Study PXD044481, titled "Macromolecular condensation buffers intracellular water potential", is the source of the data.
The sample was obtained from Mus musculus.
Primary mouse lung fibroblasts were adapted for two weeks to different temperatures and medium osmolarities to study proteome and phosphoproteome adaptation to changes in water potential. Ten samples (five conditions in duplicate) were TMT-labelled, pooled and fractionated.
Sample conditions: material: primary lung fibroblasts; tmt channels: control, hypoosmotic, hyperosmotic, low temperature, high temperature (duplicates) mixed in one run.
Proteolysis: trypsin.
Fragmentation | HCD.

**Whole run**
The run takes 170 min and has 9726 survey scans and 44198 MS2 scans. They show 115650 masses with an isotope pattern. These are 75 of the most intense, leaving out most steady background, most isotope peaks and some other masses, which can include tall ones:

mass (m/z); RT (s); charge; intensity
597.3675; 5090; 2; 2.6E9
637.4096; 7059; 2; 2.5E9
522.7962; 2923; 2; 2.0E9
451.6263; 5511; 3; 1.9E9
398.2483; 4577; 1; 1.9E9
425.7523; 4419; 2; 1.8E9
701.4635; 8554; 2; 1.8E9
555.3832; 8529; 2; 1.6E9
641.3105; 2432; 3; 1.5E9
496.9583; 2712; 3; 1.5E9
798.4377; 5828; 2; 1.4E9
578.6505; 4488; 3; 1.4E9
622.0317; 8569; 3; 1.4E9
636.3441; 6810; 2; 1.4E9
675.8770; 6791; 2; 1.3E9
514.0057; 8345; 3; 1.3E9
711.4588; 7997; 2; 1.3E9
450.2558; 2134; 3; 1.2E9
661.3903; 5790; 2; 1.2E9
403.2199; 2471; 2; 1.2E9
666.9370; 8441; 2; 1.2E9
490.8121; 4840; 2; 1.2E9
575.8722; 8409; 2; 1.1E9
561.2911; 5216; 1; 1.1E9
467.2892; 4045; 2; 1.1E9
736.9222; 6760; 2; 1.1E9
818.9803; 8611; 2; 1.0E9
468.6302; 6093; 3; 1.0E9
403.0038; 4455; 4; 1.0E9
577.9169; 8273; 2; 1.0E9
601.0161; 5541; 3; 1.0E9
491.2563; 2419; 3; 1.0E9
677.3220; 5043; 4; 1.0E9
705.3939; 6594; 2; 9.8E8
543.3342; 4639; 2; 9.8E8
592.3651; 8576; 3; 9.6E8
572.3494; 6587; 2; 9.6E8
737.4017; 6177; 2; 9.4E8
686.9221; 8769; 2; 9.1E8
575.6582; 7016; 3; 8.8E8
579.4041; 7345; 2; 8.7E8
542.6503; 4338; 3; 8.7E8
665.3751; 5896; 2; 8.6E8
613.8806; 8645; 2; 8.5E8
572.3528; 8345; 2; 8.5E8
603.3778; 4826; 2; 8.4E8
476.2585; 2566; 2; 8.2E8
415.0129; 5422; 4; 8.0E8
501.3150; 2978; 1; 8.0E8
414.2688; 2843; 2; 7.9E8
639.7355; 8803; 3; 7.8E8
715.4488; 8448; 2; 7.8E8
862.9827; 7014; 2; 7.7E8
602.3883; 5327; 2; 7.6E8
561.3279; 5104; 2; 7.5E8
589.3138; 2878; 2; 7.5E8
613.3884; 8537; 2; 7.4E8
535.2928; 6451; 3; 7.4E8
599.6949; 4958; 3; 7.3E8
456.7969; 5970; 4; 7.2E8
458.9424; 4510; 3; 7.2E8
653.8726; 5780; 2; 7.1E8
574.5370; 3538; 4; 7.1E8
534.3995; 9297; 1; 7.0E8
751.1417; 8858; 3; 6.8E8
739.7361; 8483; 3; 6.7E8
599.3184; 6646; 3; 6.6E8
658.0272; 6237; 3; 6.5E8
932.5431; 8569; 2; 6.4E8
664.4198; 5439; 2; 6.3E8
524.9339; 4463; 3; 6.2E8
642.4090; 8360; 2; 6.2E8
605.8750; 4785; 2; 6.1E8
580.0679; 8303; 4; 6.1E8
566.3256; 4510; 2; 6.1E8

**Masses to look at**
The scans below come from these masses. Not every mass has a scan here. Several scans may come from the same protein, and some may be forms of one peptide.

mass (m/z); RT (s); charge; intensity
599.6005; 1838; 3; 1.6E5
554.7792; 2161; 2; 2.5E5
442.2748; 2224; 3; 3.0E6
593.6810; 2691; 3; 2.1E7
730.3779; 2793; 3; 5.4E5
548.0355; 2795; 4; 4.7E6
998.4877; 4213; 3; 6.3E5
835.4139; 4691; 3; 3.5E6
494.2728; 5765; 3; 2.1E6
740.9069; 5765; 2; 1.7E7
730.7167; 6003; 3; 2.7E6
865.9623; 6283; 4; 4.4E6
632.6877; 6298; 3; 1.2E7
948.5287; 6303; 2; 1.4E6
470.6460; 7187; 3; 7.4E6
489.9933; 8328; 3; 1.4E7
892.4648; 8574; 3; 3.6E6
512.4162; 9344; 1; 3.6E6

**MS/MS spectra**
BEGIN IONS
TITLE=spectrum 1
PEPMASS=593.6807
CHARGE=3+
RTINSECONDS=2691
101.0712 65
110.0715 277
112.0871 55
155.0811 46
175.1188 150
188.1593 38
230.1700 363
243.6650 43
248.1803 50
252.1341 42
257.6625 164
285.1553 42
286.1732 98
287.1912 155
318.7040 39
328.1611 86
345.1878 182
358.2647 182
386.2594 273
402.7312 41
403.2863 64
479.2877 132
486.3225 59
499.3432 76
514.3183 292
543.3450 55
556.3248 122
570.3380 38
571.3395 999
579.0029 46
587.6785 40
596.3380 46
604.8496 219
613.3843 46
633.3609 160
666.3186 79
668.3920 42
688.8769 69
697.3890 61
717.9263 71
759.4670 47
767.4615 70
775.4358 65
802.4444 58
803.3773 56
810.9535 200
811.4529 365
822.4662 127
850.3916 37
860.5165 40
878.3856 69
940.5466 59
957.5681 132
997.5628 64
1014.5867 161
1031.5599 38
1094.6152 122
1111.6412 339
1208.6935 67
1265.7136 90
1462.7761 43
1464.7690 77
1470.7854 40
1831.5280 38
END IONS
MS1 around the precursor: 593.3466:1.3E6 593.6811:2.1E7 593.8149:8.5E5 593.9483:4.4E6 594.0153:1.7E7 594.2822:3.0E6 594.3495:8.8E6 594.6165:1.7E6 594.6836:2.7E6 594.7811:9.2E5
Interpreted peaks:
175.1188 y1 +R
345.1878 y3 +P[Oxidation]G
759.4670 y5 +GK[TMT6plex]
860.5165 y6 +T
957.5681 y7 +P
479.2877 y7 2+
1014.5867 y8 +G
1111.6412 y9 +P
556.3248 y9 2+
1208.6935 y10 +P
604.8496 y10 2+
1265.7136 y11 +G
633.3609 y11 2+
697.3890 y12 2+ +Q
287.1912 b1 +[TMT6plex]-G
386.2594 b2 +V
514.3183 b3 +Q
571.3395 b4 +G
668.3920 b5 +P
822.4662 b7 +PG
717.9263 b11 2+
328.1611 y3-NH3
940.5466 y7-NH3
997.5628 y8-NH3
1094.6152 y9-NH3
596.3380 y10-NH3 2+
688.8769 y12-NH3 2+
358.2647 a2
486.3225 a3
543.3450 a4
587.6785 precursor-H2O 3+
155.0811 internal GP
252.1341 internal GPP
285.1553 internal VQG
613.3843 internal PTGK[TMT6plex]
767.4615 internal PGPTGK[TMT6plex]
101.0712 imm. Q
112.0871 imm. R-NH3
230.1700 intact tag
Shortlist:
#1 [TMT6plex]-GVQGPPGPTGK[TMT6plex]P[Oxidation]GR - moderate, 75%
#2 another sequence or form - very low, 25%

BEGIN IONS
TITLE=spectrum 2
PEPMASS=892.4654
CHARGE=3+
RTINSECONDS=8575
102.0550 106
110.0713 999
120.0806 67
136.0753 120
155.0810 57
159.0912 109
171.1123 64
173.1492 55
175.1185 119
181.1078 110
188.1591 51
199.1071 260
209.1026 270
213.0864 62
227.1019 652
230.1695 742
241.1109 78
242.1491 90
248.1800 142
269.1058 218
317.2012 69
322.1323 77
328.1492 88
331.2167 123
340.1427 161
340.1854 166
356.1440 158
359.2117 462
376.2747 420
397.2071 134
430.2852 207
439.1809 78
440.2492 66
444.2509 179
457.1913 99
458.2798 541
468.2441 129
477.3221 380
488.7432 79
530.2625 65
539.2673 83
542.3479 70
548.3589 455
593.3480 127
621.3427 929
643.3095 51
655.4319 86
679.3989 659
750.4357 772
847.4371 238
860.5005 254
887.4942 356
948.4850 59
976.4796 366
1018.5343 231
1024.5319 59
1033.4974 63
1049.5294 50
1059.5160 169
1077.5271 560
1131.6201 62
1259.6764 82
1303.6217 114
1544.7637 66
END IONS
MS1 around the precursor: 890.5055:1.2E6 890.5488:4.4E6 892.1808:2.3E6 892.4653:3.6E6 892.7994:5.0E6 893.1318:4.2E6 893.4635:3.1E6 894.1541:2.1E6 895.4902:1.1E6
Interpreted peaks:
376.2747 y1 +K[TMT6plex]
477.3221 y2 +T
548.3589 y3 +A
679.3989 y4 +M
750.4357 y5 +A
887.4942 y6 +H
444.2509 y6 2+
1018.5343 y7 +M
1131.6201 y8 +I
1259.6764 y10 +GA
359.2117 b1 +[TMT6plex]-E
458.2798 b2 +V
621.3427 b3 +Y
847.4371 b5 +PE
976.4796 b6 +E
1077.5271 b7 +T
1303.6217 b9 +PE
1544.7637 b12 +LGA
1059.5160 b7-H2O
331.2167 a1
430.2852 a2
593.3480 a3
948.4850 a6
1049.5294 a7
171.1123 internal LG
181.1078 internal HA-CO
199.1071 internal TP
209.1026 internal HA
227.1019 internal PE
241.1109 internal MH-CO
242.1491 internal LGA
269.1058 internal MH
328.1492 internal ETP
340.1427 internal MHA
340.1854 internal PEL
356.1440 internal PEE
397.2071 internal PELG
457.1913 internal PEET
468.2441 internal PELGA
102.0550 imm. E
110.0713 imm. H
136.0753 imm. Y
230.1695 intact tag
Shortlist:
#1 [TMT6plex]-EVYPEETPELGAIMHAMATK[TMT6plex] - very high, 99%

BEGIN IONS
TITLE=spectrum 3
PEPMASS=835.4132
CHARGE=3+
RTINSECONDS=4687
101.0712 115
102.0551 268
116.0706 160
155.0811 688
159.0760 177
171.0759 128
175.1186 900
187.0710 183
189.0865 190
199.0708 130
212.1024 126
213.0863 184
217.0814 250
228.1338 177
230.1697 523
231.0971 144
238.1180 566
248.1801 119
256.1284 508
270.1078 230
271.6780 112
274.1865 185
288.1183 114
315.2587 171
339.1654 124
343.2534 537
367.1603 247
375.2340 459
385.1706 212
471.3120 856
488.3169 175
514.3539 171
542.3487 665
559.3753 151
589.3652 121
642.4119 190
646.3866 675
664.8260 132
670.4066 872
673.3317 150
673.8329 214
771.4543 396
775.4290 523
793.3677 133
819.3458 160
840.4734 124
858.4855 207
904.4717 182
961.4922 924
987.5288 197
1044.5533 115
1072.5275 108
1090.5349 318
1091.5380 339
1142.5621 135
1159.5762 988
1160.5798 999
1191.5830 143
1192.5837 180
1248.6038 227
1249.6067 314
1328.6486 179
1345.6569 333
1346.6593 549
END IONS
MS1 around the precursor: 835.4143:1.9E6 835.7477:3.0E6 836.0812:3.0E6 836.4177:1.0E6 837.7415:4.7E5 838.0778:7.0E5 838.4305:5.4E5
Interpreted peaks:
175.1186 y1 +R
274.1865 y2 +V
375.2340 y3 +T
488.3169 y4 +I
589.3652 y5 +T
646.3866 y6 +G
775.4290 y7 +E
904.4717 y8 +E
961.4922 y9 +G
1090.5349 y10 +E
1191.5830 y11 +T
1248.6038 y12 +G
1345.6569 y13 +P
673.3317 y13 2+
343.2534 b1 +[TMT6plex]-L
471.3120 b2 +Q
542.3487 b3 +A
670.4066 b4 +Q
771.4543 b5 +T
858.4855 b6 +S
987.5288 b7 +E
1044.5533 b8 +G
1159.5762 b9 +D
1072.5275 y10-H2O
840.4734 b6-H2O
315.2587 a1
514.3539 a3
642.4119 a4
155.0811 internal PG
159.0760 internal GT
171.0759 internal TS-H2O
187.0710 internal EG
189.0865 internal TS
199.0708 internal SE-H2O
213.0863 internal DP
217.0814 internal SE
231.0971 internal TE
238.1180 internal PGT-H2O
256.1284 internal PGT
270.1078 internal GDP
288.1183 internal GTE
385.1706 internal PGTE
101.0712 imm. Q
102.0551 imm. E
230.1697 intact tag
673.8329 y13 2+ isotope
1091.5380 y10 isotope
1160.5798 b9 isotope
1192.5837 y11 isotope
1249.6067 y12 isotope
Shortlist:
#1 [TMT6plex]-LQAQTSEGDPGTEGEEGTITVR - very high, 99%

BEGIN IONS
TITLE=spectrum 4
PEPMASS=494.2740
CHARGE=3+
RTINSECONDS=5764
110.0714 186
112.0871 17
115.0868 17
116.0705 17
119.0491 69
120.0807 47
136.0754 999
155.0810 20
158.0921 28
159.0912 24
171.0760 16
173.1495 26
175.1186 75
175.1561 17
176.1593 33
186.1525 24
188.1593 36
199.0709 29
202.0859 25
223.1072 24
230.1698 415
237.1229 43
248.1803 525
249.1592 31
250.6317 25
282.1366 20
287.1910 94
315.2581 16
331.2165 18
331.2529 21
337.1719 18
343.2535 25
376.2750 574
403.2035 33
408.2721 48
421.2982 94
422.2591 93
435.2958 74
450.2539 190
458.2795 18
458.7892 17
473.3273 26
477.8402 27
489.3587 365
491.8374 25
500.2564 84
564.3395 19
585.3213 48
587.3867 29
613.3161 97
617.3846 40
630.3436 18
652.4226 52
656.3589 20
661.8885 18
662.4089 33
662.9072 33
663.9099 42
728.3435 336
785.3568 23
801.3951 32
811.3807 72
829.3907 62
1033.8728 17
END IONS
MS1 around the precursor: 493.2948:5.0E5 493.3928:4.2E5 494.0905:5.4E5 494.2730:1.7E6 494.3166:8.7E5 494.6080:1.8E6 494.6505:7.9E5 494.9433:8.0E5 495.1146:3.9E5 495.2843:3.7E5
Interpreted peaks:
376.2750 y1 +K[TMT6plex]
489.3587 y2 +L
652.4226 y3 +Y
287.1910 b1 +[TMT6plex]-G
450.2539 b2 +Y
613.3161 b3 +Y
728.3435 b4 +D
829.3907 b5 +T
811.3807 b5-H2O
422.2591 a2
585.3213 a3
801.3951 a5
136.0754 imm. Y
230.1698 intact tag
Shortlist:
#1 [TMT6plex]-GYYDTYLK[TMT6plex] - very high, 99%

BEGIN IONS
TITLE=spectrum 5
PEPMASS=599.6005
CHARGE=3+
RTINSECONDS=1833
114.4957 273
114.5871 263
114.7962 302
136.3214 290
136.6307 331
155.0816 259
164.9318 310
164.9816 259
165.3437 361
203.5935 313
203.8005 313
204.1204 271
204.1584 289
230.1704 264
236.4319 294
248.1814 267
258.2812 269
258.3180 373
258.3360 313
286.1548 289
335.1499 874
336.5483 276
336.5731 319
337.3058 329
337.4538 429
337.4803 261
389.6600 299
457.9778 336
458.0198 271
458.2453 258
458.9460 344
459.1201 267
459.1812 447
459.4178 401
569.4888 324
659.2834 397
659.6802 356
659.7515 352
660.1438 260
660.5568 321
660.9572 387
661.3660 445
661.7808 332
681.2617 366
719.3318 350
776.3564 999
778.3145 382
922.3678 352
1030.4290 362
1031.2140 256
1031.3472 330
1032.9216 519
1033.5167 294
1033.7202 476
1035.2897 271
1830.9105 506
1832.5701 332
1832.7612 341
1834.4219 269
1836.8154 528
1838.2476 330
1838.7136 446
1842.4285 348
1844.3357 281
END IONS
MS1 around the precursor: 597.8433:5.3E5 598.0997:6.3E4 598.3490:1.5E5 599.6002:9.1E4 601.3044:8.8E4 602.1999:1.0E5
Interpreted peaks:
335.1499 y2 +C[Carbamidomethyl]R
681.2617 y6
778.3145 y7 +P
389.6600 y7 2+
922.3678 y9 +SG
719.3318 b6
776.3564 b7 +G
230.1704 intact tag
Shortlist:
#1 [TMT6plex]-SAGC[Carbamidomethyl]GGGVSGPGSSDC[Carbamidomethyl]R - high, 90%

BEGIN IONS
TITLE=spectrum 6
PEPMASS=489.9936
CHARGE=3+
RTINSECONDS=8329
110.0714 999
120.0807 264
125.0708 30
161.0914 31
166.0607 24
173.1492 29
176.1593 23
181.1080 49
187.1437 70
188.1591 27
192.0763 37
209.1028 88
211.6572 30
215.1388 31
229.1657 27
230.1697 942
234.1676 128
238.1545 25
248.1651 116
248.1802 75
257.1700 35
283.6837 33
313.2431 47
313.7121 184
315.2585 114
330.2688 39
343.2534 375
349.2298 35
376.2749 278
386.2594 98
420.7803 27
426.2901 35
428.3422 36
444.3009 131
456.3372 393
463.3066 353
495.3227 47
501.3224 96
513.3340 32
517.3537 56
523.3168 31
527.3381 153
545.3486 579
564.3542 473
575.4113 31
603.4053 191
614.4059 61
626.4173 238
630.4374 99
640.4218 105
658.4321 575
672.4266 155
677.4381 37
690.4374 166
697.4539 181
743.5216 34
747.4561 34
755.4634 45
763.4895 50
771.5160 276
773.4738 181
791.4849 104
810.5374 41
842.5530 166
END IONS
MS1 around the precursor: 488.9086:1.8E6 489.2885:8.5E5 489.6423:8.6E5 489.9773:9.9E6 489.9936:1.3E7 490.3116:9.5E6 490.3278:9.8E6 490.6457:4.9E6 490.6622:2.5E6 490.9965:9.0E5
Interpreted peaks:
626.4173 y3 +HK[TMT6plex]L
313.7121 y3 2+
697.4539 y4 +A
349.2298 y4 2+
810.5374 y5 +L
343.2534 b1 +[TMT6plex]-L
444.3009 b2 +T
545.3486 b3 +T
658.4321 b4 +L
771.5160 b5 +L
842.5530 b6 +A
426.2901 b2-H2O
527.3381 b3-H2O
640.4218 b4-H2O
315.2585 a1
517.3537 a3
630.4374 a4
743.5216 a5
181.1080 internal AH-CO
187.1437 internal TL-CO
209.1028 internal AH
215.1388 internal TL
495.3227 internal HK[TMT6plex]
110.0714 imm. H
230.1697 intact tag
Shortlist:
#1 [TMT6plex]-LTTLLAHK[TMT6plex]L - very high, 99%
Probable second peptide in the scan: [TMT6plex]-LIFSTITSK[TMT6plex] [z=3] - y1 376.2749, b2 456.3372, y2 463.3066, y3 564.3542, b3 603.4053, y4 677.4381, b4 690.4374, b5 791.4849

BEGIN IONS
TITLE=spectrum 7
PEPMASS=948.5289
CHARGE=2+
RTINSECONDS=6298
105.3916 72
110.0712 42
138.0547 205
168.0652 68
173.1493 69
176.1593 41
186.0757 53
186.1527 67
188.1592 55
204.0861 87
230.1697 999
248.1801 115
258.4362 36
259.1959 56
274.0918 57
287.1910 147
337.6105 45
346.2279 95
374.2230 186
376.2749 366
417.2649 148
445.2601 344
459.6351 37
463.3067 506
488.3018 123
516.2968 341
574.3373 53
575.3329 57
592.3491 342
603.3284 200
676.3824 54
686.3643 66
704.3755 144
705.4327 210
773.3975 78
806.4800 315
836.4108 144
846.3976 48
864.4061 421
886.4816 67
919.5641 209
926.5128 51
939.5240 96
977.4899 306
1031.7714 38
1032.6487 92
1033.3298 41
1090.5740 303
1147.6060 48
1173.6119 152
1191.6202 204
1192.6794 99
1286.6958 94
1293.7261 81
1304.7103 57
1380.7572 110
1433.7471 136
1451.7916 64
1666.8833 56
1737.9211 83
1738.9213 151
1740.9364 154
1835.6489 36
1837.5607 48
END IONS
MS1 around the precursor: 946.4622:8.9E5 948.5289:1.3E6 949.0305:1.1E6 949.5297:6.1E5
Interpreted peaks:
376.2749 y1 +K[TMT6plex]
463.3067 y2 +S
592.3491 y3 +E
705.4327 y4 +I
806.4800 y5 +T
919.5641 y6 +L
1032.6487 y7 +I
1192.6794 y8 +C[Carbamidomethyl]
1293.7261 y9 +T
1380.7572 y10 +S
1451.7916 y11 +A
287.1910 b1 +[TMT6plex]-G
374.2230 b2 +S
445.2601 b3 +A
516.2968 b4 +A
603.3284 b5 +S
704.3755 b6 +T
864.4061 b7 +C[Carbamidomethyl]
977.4899 b8 +I
1090.5740 b9 +L
1191.6202 b10 +T
1304.7103 b11 +I
1433.7471 b12 +E
574.3373 y3-H2O
686.3643 b6-H2O
846.3976 b7-H2O
1173.6119 b10-H2O
1286.6958 b11-H2O
259.1959 a1
346.2279 a2
417.2649 a3
488.3018 a4
575.3329 a5
676.3824 a6
836.4108 a7
939.5240 precursor-H2O 2+
230.1697 intact tag
Shortlist:
#1 [TMT6plex]-GSAASTC[Carbamidomethyl]ILTIESK[TMT6plex] - very high, 99%

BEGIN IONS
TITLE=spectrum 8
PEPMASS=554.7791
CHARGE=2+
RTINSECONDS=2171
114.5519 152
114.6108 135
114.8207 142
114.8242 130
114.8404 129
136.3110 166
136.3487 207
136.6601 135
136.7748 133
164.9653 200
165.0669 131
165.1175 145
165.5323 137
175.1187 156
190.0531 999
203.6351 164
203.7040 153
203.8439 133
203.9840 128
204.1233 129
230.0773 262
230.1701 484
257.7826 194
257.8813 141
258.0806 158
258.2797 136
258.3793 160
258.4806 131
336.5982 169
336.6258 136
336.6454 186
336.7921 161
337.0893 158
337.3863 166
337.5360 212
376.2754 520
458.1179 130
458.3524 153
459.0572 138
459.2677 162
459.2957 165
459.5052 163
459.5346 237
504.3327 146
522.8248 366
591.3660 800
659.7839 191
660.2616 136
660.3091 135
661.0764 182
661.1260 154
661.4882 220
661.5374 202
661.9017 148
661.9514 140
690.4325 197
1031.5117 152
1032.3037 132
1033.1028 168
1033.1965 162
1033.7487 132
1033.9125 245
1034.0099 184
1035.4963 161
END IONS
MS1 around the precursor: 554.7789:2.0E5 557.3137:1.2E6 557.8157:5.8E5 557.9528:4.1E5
Interpreted peaks:
376.2754 y1 +K[TMT6plex]
504.3327 y2 +Q
591.3660 y3 +S
690.4325 y4 +V
190.0531 b1 +[Acetyl]-M[Oxidation]
230.1701 intact tag
Shortlist:
#1 [Acetyl]-M[Oxidation]NDVSQK[TMT6plex] - very high, 99%

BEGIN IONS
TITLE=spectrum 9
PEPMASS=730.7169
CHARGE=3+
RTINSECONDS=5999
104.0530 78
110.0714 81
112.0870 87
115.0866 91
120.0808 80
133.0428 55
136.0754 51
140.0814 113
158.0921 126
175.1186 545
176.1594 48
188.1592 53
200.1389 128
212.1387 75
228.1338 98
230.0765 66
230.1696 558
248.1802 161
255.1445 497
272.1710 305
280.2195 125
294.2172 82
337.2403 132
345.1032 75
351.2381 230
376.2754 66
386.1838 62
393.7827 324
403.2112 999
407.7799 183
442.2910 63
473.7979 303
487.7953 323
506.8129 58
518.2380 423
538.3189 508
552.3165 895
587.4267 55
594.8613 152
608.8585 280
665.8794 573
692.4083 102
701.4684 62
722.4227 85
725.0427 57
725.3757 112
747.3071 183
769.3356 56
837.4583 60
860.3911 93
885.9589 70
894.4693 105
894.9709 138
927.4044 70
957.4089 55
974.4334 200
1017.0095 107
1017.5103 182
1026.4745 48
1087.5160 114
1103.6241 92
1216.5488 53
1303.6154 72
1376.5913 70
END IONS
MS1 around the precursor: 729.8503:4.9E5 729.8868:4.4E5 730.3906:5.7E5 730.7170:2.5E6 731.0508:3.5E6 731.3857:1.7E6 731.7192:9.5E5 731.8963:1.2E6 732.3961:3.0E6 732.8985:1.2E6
Interpreted peaks:
175.1186 y1 +R
272.1710 y2 +P
403.2112 y3 +M
518.2380 y4 +D
747.3071 y6 +ND
860.3911 y7 +I
974.4334 y8 +N
1087.5160 y9 +I
1216.5488 y10 +E
1376.5913 y11 +C[Carbamidomethyl]
587.4267 b1 +[TMT6plex]-K[TMT6plex]
294.2172 b1 2+
701.4684 b2 +N
351.2381 b2 2+
407.7799 b3 2+ +L
487.7953 b4 2+ +C[Carbamidomethyl]
1103.6241 b5 +E
552.3165 b5 2+
608.8585 b6 2+ +I
665.8794 b7 2+ +N
722.4227 b8 2+ +I
894.4693 b11 2+ +NDD
158.0921 y1-NH3
255.1445 y2-NH3
386.1838 y3-NH3
957.4089 y8-NH3
885.9589 b11-NH3 2+
725.0427 precursor-NH3 3+
200.1389 internal NL-CO
228.1338 internal NL
230.0765 internal ND
345.1032 internal NDD
104.0530 imm. M
112.0870 imm. R-NH3
133.0428 imm. C(cam)
230.1696 intact tag
725.3757 precursor-NH3 3+ isotope
894.9709 b11 2+ isotope
Shortlist:
#1 [TMT6plex]-K[TMT6plex]NLC[Carbamidomethyl]EININDDMPR - very high, 99%

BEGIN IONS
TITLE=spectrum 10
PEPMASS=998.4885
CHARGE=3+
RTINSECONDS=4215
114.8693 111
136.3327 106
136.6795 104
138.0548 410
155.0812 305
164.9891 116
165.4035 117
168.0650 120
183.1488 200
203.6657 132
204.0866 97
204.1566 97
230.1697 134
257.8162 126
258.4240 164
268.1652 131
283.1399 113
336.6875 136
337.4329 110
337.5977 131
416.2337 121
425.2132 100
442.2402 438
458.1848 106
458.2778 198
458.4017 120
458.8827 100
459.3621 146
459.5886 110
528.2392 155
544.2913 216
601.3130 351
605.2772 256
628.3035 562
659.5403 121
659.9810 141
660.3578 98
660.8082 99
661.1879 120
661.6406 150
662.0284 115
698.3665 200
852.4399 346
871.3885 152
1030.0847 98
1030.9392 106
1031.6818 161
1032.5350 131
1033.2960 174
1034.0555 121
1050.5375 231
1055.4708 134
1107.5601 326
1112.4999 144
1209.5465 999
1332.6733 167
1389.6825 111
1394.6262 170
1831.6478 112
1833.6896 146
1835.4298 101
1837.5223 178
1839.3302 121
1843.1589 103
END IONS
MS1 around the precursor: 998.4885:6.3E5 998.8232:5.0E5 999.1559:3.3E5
Interpreted peaks:
442.2402 y4
628.3035 y6 +GE
871.3885 y9 +GAD
1055.4708 y11 +PS
528.2392 y11 2+
1112.4999 y12 +G
1209.5465 y13 +P
605.2772 y13 2+
1394.6262 y15 +GQ
416.2337 b2 +[TMT6plex]-GE
544.2913 b3 +Q
601.3130 b4 +G
698.3665 b5 +P
852.4399 b7 +PG
1050.5375 b9 +PT
1107.5601 b10 +G
1332.6733 b12 +PQ
1389.6825 b13 +G
425.2132 y4-NH3
1032.5350 b9-H2O
155.0812 internal GP
268.1652 internal GPI
283.1399 internal QGP
230.1697 intact tag
Shortlist:
#1 [TMT6plex]-GEQGPPGPTGPQGPIGQPGPSGADGEP[Oxidation]GPR - moderate, 65%
#2 another sequence or form - very low, 35%

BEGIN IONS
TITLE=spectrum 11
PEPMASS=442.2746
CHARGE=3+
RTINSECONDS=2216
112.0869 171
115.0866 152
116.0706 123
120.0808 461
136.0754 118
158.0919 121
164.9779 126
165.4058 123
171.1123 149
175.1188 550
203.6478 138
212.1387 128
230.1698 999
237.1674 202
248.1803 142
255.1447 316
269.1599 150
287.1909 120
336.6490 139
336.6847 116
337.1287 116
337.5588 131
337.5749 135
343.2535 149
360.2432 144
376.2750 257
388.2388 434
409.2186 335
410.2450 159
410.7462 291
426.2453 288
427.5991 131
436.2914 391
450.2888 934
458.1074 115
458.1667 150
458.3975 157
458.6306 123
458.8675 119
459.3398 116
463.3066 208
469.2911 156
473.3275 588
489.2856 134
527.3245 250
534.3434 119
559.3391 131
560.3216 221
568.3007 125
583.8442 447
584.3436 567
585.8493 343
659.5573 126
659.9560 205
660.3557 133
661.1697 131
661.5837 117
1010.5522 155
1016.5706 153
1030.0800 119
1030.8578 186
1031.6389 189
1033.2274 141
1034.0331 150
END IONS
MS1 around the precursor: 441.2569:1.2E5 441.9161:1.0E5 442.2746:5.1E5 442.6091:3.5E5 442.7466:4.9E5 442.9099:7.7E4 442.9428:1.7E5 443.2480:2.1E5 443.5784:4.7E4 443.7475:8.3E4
Interpreted peaks:
175.1188 y1 +R
426.2453 y4 +PGP
469.2911 y7 2+ +PGK[TMT6plex]
287.1909 b1 +[TMT6plex]-G
388.2388 b2 +T
450.2888 b5 2+ +PGK[TMT6plex]
527.3245 b7 2+ +PG
158.0919 y1-NH3
255.1447 y2-NH3
409.2186 y4-NH3
360.2432 a2
112.0869 imm. R-NH3
230.1698 intact tag
Shortlist:
#1 [TMT6plex]-GTPGK[TMT6plex]PGPR - high, 95%

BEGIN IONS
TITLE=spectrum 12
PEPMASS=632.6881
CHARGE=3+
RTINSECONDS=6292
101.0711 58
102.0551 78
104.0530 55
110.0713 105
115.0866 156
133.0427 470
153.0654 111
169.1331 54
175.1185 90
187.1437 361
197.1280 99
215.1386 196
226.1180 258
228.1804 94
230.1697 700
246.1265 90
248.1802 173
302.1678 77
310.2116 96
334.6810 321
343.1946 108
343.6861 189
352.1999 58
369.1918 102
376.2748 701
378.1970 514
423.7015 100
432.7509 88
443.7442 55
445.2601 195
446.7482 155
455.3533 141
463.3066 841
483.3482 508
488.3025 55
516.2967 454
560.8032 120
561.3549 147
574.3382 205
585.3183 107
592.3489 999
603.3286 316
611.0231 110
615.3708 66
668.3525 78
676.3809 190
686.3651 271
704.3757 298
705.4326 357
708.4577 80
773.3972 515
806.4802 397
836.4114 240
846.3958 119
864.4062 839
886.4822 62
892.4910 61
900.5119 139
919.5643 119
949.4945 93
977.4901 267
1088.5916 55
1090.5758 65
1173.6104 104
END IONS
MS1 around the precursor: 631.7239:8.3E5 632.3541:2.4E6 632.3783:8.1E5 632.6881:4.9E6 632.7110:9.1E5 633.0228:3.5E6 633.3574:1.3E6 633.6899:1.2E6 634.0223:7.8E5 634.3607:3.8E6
The same neutral mass as scan 7, in a different charge state and at about the same time. Shared peaks include scan 7's b8, b9, y1, y2, y3, y4, y5 and y6.
Interpreted peaks:
376.2748 y1 +K[TMT6plex]
463.3066 y2 +S
592.3489 y3 +E
705.4326 y4 +I
806.4802 y5 +T
919.5643 y6 +L
445.2601 b3 +[TMT6plex]-GSA
516.2967 b4 +A
603.3286 b5 +S
704.3757 b6 +T
864.4062 b7 +C[Carbamidomethyl]
977.4901 b8 +I
1090.5758 b9 +L
574.3382 y3-H2O
585.3183 b5-H2O
686.3651 b6-H2O
846.3958 b7-H2O
1173.6104 b10-H2O
488.3025 a4
676.3809 a6
836.4114 a7
949.4945 a8
187.1437 internal LT-CO
197.1280 internal LT-H2O
215.1386 internal LT
102.0551 imm. E
133.0427 imm. C(cam)
230.1697 intact tag
Shortlist:
#1 [TMT6plex]-GSAASTC[Carbamidomethyl]ILTIESK[TMT6plex] - very high, 99%

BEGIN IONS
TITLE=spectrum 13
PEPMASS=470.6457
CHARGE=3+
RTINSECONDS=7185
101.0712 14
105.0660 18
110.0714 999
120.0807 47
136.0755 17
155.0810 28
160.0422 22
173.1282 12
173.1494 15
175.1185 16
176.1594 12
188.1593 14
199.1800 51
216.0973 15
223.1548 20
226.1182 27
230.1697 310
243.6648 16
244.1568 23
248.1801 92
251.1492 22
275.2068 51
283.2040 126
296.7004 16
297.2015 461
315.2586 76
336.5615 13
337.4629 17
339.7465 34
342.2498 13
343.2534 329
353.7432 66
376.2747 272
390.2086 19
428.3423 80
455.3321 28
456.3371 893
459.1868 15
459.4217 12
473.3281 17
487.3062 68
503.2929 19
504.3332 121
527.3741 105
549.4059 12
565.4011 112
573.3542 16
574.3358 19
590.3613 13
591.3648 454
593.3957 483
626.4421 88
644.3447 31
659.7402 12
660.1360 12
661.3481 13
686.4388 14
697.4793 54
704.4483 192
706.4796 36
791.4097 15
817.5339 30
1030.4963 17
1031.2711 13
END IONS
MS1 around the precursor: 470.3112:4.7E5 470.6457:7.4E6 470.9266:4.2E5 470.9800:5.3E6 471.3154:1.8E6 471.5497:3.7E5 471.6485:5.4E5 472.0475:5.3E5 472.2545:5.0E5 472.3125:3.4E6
Interpreted peaks:
376.2747 y1 +K[TMT6plex]
504.3332 y2 +Q
591.3648 y3 +S
704.4483 y4 +L
817.5339 y5 +L
343.2534 b1 +[TMT6plex]-L
456.3371 b2 +I
593.3957 b3 +H
297.2015 b3 2+
706.4796 b4 +L
353.7432 b4 2+
487.3062 y2-NH3
244.1568 y2-NH3 2+
573.3542 y3-H2O
574.3358 y3-NH3
686.4388 y4-H2O
315.2586 a1
428.3423 a2
565.4011 a3
216.0973 internal SQ
223.1548 internal IH-CO
251.1492 internal IH
101.0712 imm. Q
110.0714 imm. H
230.1697 intact tag
Shortlist:
#1 [TMT6plex]-LIHLLSQK[TMT6plex] - very high, 99%

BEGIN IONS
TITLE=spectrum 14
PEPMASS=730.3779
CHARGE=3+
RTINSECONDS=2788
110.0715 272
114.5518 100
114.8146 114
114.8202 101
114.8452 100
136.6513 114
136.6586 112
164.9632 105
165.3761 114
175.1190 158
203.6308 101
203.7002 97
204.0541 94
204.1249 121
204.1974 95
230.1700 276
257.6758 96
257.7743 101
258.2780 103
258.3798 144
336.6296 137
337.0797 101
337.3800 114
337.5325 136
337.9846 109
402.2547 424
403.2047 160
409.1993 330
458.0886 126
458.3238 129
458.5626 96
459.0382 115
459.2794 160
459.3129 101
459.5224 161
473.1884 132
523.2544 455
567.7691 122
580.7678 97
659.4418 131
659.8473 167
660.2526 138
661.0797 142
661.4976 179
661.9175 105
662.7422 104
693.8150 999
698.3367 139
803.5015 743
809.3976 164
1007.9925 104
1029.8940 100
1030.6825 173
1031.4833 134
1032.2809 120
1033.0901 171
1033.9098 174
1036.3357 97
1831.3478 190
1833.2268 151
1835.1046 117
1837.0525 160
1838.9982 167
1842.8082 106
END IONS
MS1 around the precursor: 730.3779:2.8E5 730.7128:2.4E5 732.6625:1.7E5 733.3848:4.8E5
Interpreted peaks:
175.1190 y1 +R
403.2047 y4 +GNG
409.1993 y7 2+ +REE
523.2544 y9 2+ +LD
580.7678 y10 2+ +D
693.8150 y12 2+ +PE
803.5015 b3 +[TMT6plex]-TK[TMT6plex]D
402.2547 b3 2+
473.1884 internal EDLD
230.1700 intact tag
Shortlist:
#1 [TMT6plex]-TK[TMT6plex]DPEDLDREEGNGR - high, 90%

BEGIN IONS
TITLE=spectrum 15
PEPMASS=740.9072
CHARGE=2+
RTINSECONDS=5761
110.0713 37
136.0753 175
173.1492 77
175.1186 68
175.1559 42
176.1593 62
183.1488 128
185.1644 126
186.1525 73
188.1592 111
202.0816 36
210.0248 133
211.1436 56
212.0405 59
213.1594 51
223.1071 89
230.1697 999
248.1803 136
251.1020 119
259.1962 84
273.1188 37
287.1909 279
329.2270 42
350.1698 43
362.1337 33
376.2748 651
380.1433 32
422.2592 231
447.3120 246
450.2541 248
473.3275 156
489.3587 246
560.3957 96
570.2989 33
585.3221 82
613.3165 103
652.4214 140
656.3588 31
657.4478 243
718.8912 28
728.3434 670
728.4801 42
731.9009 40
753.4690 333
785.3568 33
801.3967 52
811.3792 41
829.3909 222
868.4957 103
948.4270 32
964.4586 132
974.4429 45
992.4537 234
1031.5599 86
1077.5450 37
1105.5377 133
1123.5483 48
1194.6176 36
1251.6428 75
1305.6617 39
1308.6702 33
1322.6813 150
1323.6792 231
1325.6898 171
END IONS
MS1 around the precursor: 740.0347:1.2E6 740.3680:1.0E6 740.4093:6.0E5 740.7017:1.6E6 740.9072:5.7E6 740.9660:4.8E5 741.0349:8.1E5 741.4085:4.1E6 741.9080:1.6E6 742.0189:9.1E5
The same neutral mass as scan 4, in a different charge state and at about the same time. Recurring here: that scan's b1, b2, b3, b4, b5, y1, y2 and y3.
Interpreted peaks:
376.2748 y1 +K[TMT6plex]
489.3587 y2 +L
652.4214 y3 +Y
753.4690 y4 +T
868.4957 y5 +D
1031.5599 y6 +Y
1194.6176 y7 +Y
287.1909 b1 +[TMT6plex]-G
450.2541 b2 +Y
613.3165 b3 +Y
728.3434 b4 +D
829.3909 b5 +T
992.4537 b6 +Y
1105.5377 b7 +L
811.3792 b5-H2O
974.4429 b6-H2O
259.1962 a1
422.2592 a2
585.3221 a3
801.3967 a5
964.4586 a6
1077.5450 a7
731.9009 precursor-H2O 2+
362.1337 internal YDT-H2O
380.1433 internal YDT
136.0753 imm. Y
230.1697 intact tag
Shortlist:
#1 [TMT6plex]-GYYDTYLK[TMT6plex] - very high, 99%

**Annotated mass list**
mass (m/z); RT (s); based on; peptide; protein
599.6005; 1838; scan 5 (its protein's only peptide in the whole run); [TMT6plex]-SAGC[Carbamidomethyl]GGGVSGPGSSDC[Carbamidomethyl]R; Rgl2 (rests on one peptide)
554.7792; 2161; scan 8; [Acetyl]-M[Oxidation]NDVSQK[TMT6plex]; Nexn
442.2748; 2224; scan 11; [TMT6plex]-GTPGK[TMT6plex]PGPR; Col5a1
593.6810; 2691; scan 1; [TMT6plex]-GVQGPPGPTGK[TMT6plex]P[Oxidation]GR (uncertain); Col5a1, if the peptide is right
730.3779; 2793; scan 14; [TMT6plex]-TK[TMT6plex]DPEDLDREEGNGR; Nexn
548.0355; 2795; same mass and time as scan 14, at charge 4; [TMT6plex]-TK[TMT6plex]DPEDLDREEGNGR; Nexn
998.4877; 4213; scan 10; [TMT6plex]-GEQGPPGPTGPQGPIGQPGPSGADGEP[Oxidation]GPR (uncertain); Col5a1, if the peptide is right
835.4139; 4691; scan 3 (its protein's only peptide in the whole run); [TMT6plex]-LQAQTSEGDPGTEGEEGTITVR; Mepce (rests on one peptide)
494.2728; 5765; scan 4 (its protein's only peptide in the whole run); [TMT6plex]-GYYDTYLK[TMT6plex]; Mthfs (rests on one peptide)
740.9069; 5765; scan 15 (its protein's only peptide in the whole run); [TMT6plex]-GYYDTYLK[TMT6plex]; Mthfs (rests on one peptide)
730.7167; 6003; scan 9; [TMT6plex]-K[TMT6plex]NLC[Carbamidomethyl]EININDDMPR; Wdr91
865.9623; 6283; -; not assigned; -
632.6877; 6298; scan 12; [TMT6plex]-GSAASTC[Carbamidomethyl]ILTIESK[TMT6plex]; Nexn
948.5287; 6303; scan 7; [TMT6plex]-GSAASTC[Carbamidomethyl]ILTIESK[TMT6plex]; Nexn
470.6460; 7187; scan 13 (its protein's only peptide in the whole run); [TMT6plex]-LIHLLSQK[TMT6plex]; Pnpla6 (rests on one peptide)
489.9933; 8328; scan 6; [TMT6plex]-LTTLLAHK[TMT6plex]L; Wdr91
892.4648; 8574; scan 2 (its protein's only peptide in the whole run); [TMT6plex]-EVYPEETPELGAIMHAMATK[TMT6plex]; Fam20b (rests on one peptide)
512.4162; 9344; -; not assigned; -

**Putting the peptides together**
- Scans 6 and 9: 2 peptides of WD repeat-containing protein 91 (Wdr91, Q7TMQ7). These scans cover residues 485-498 and 740-748 of its 748 residues.
- Scans 7, 8, 12 and 14: 3 peptides of Nexilin (Nexn, A0A0G2JGI1). These scans cover residues 1-7, 171-185 and 579-592 of its 593 residues.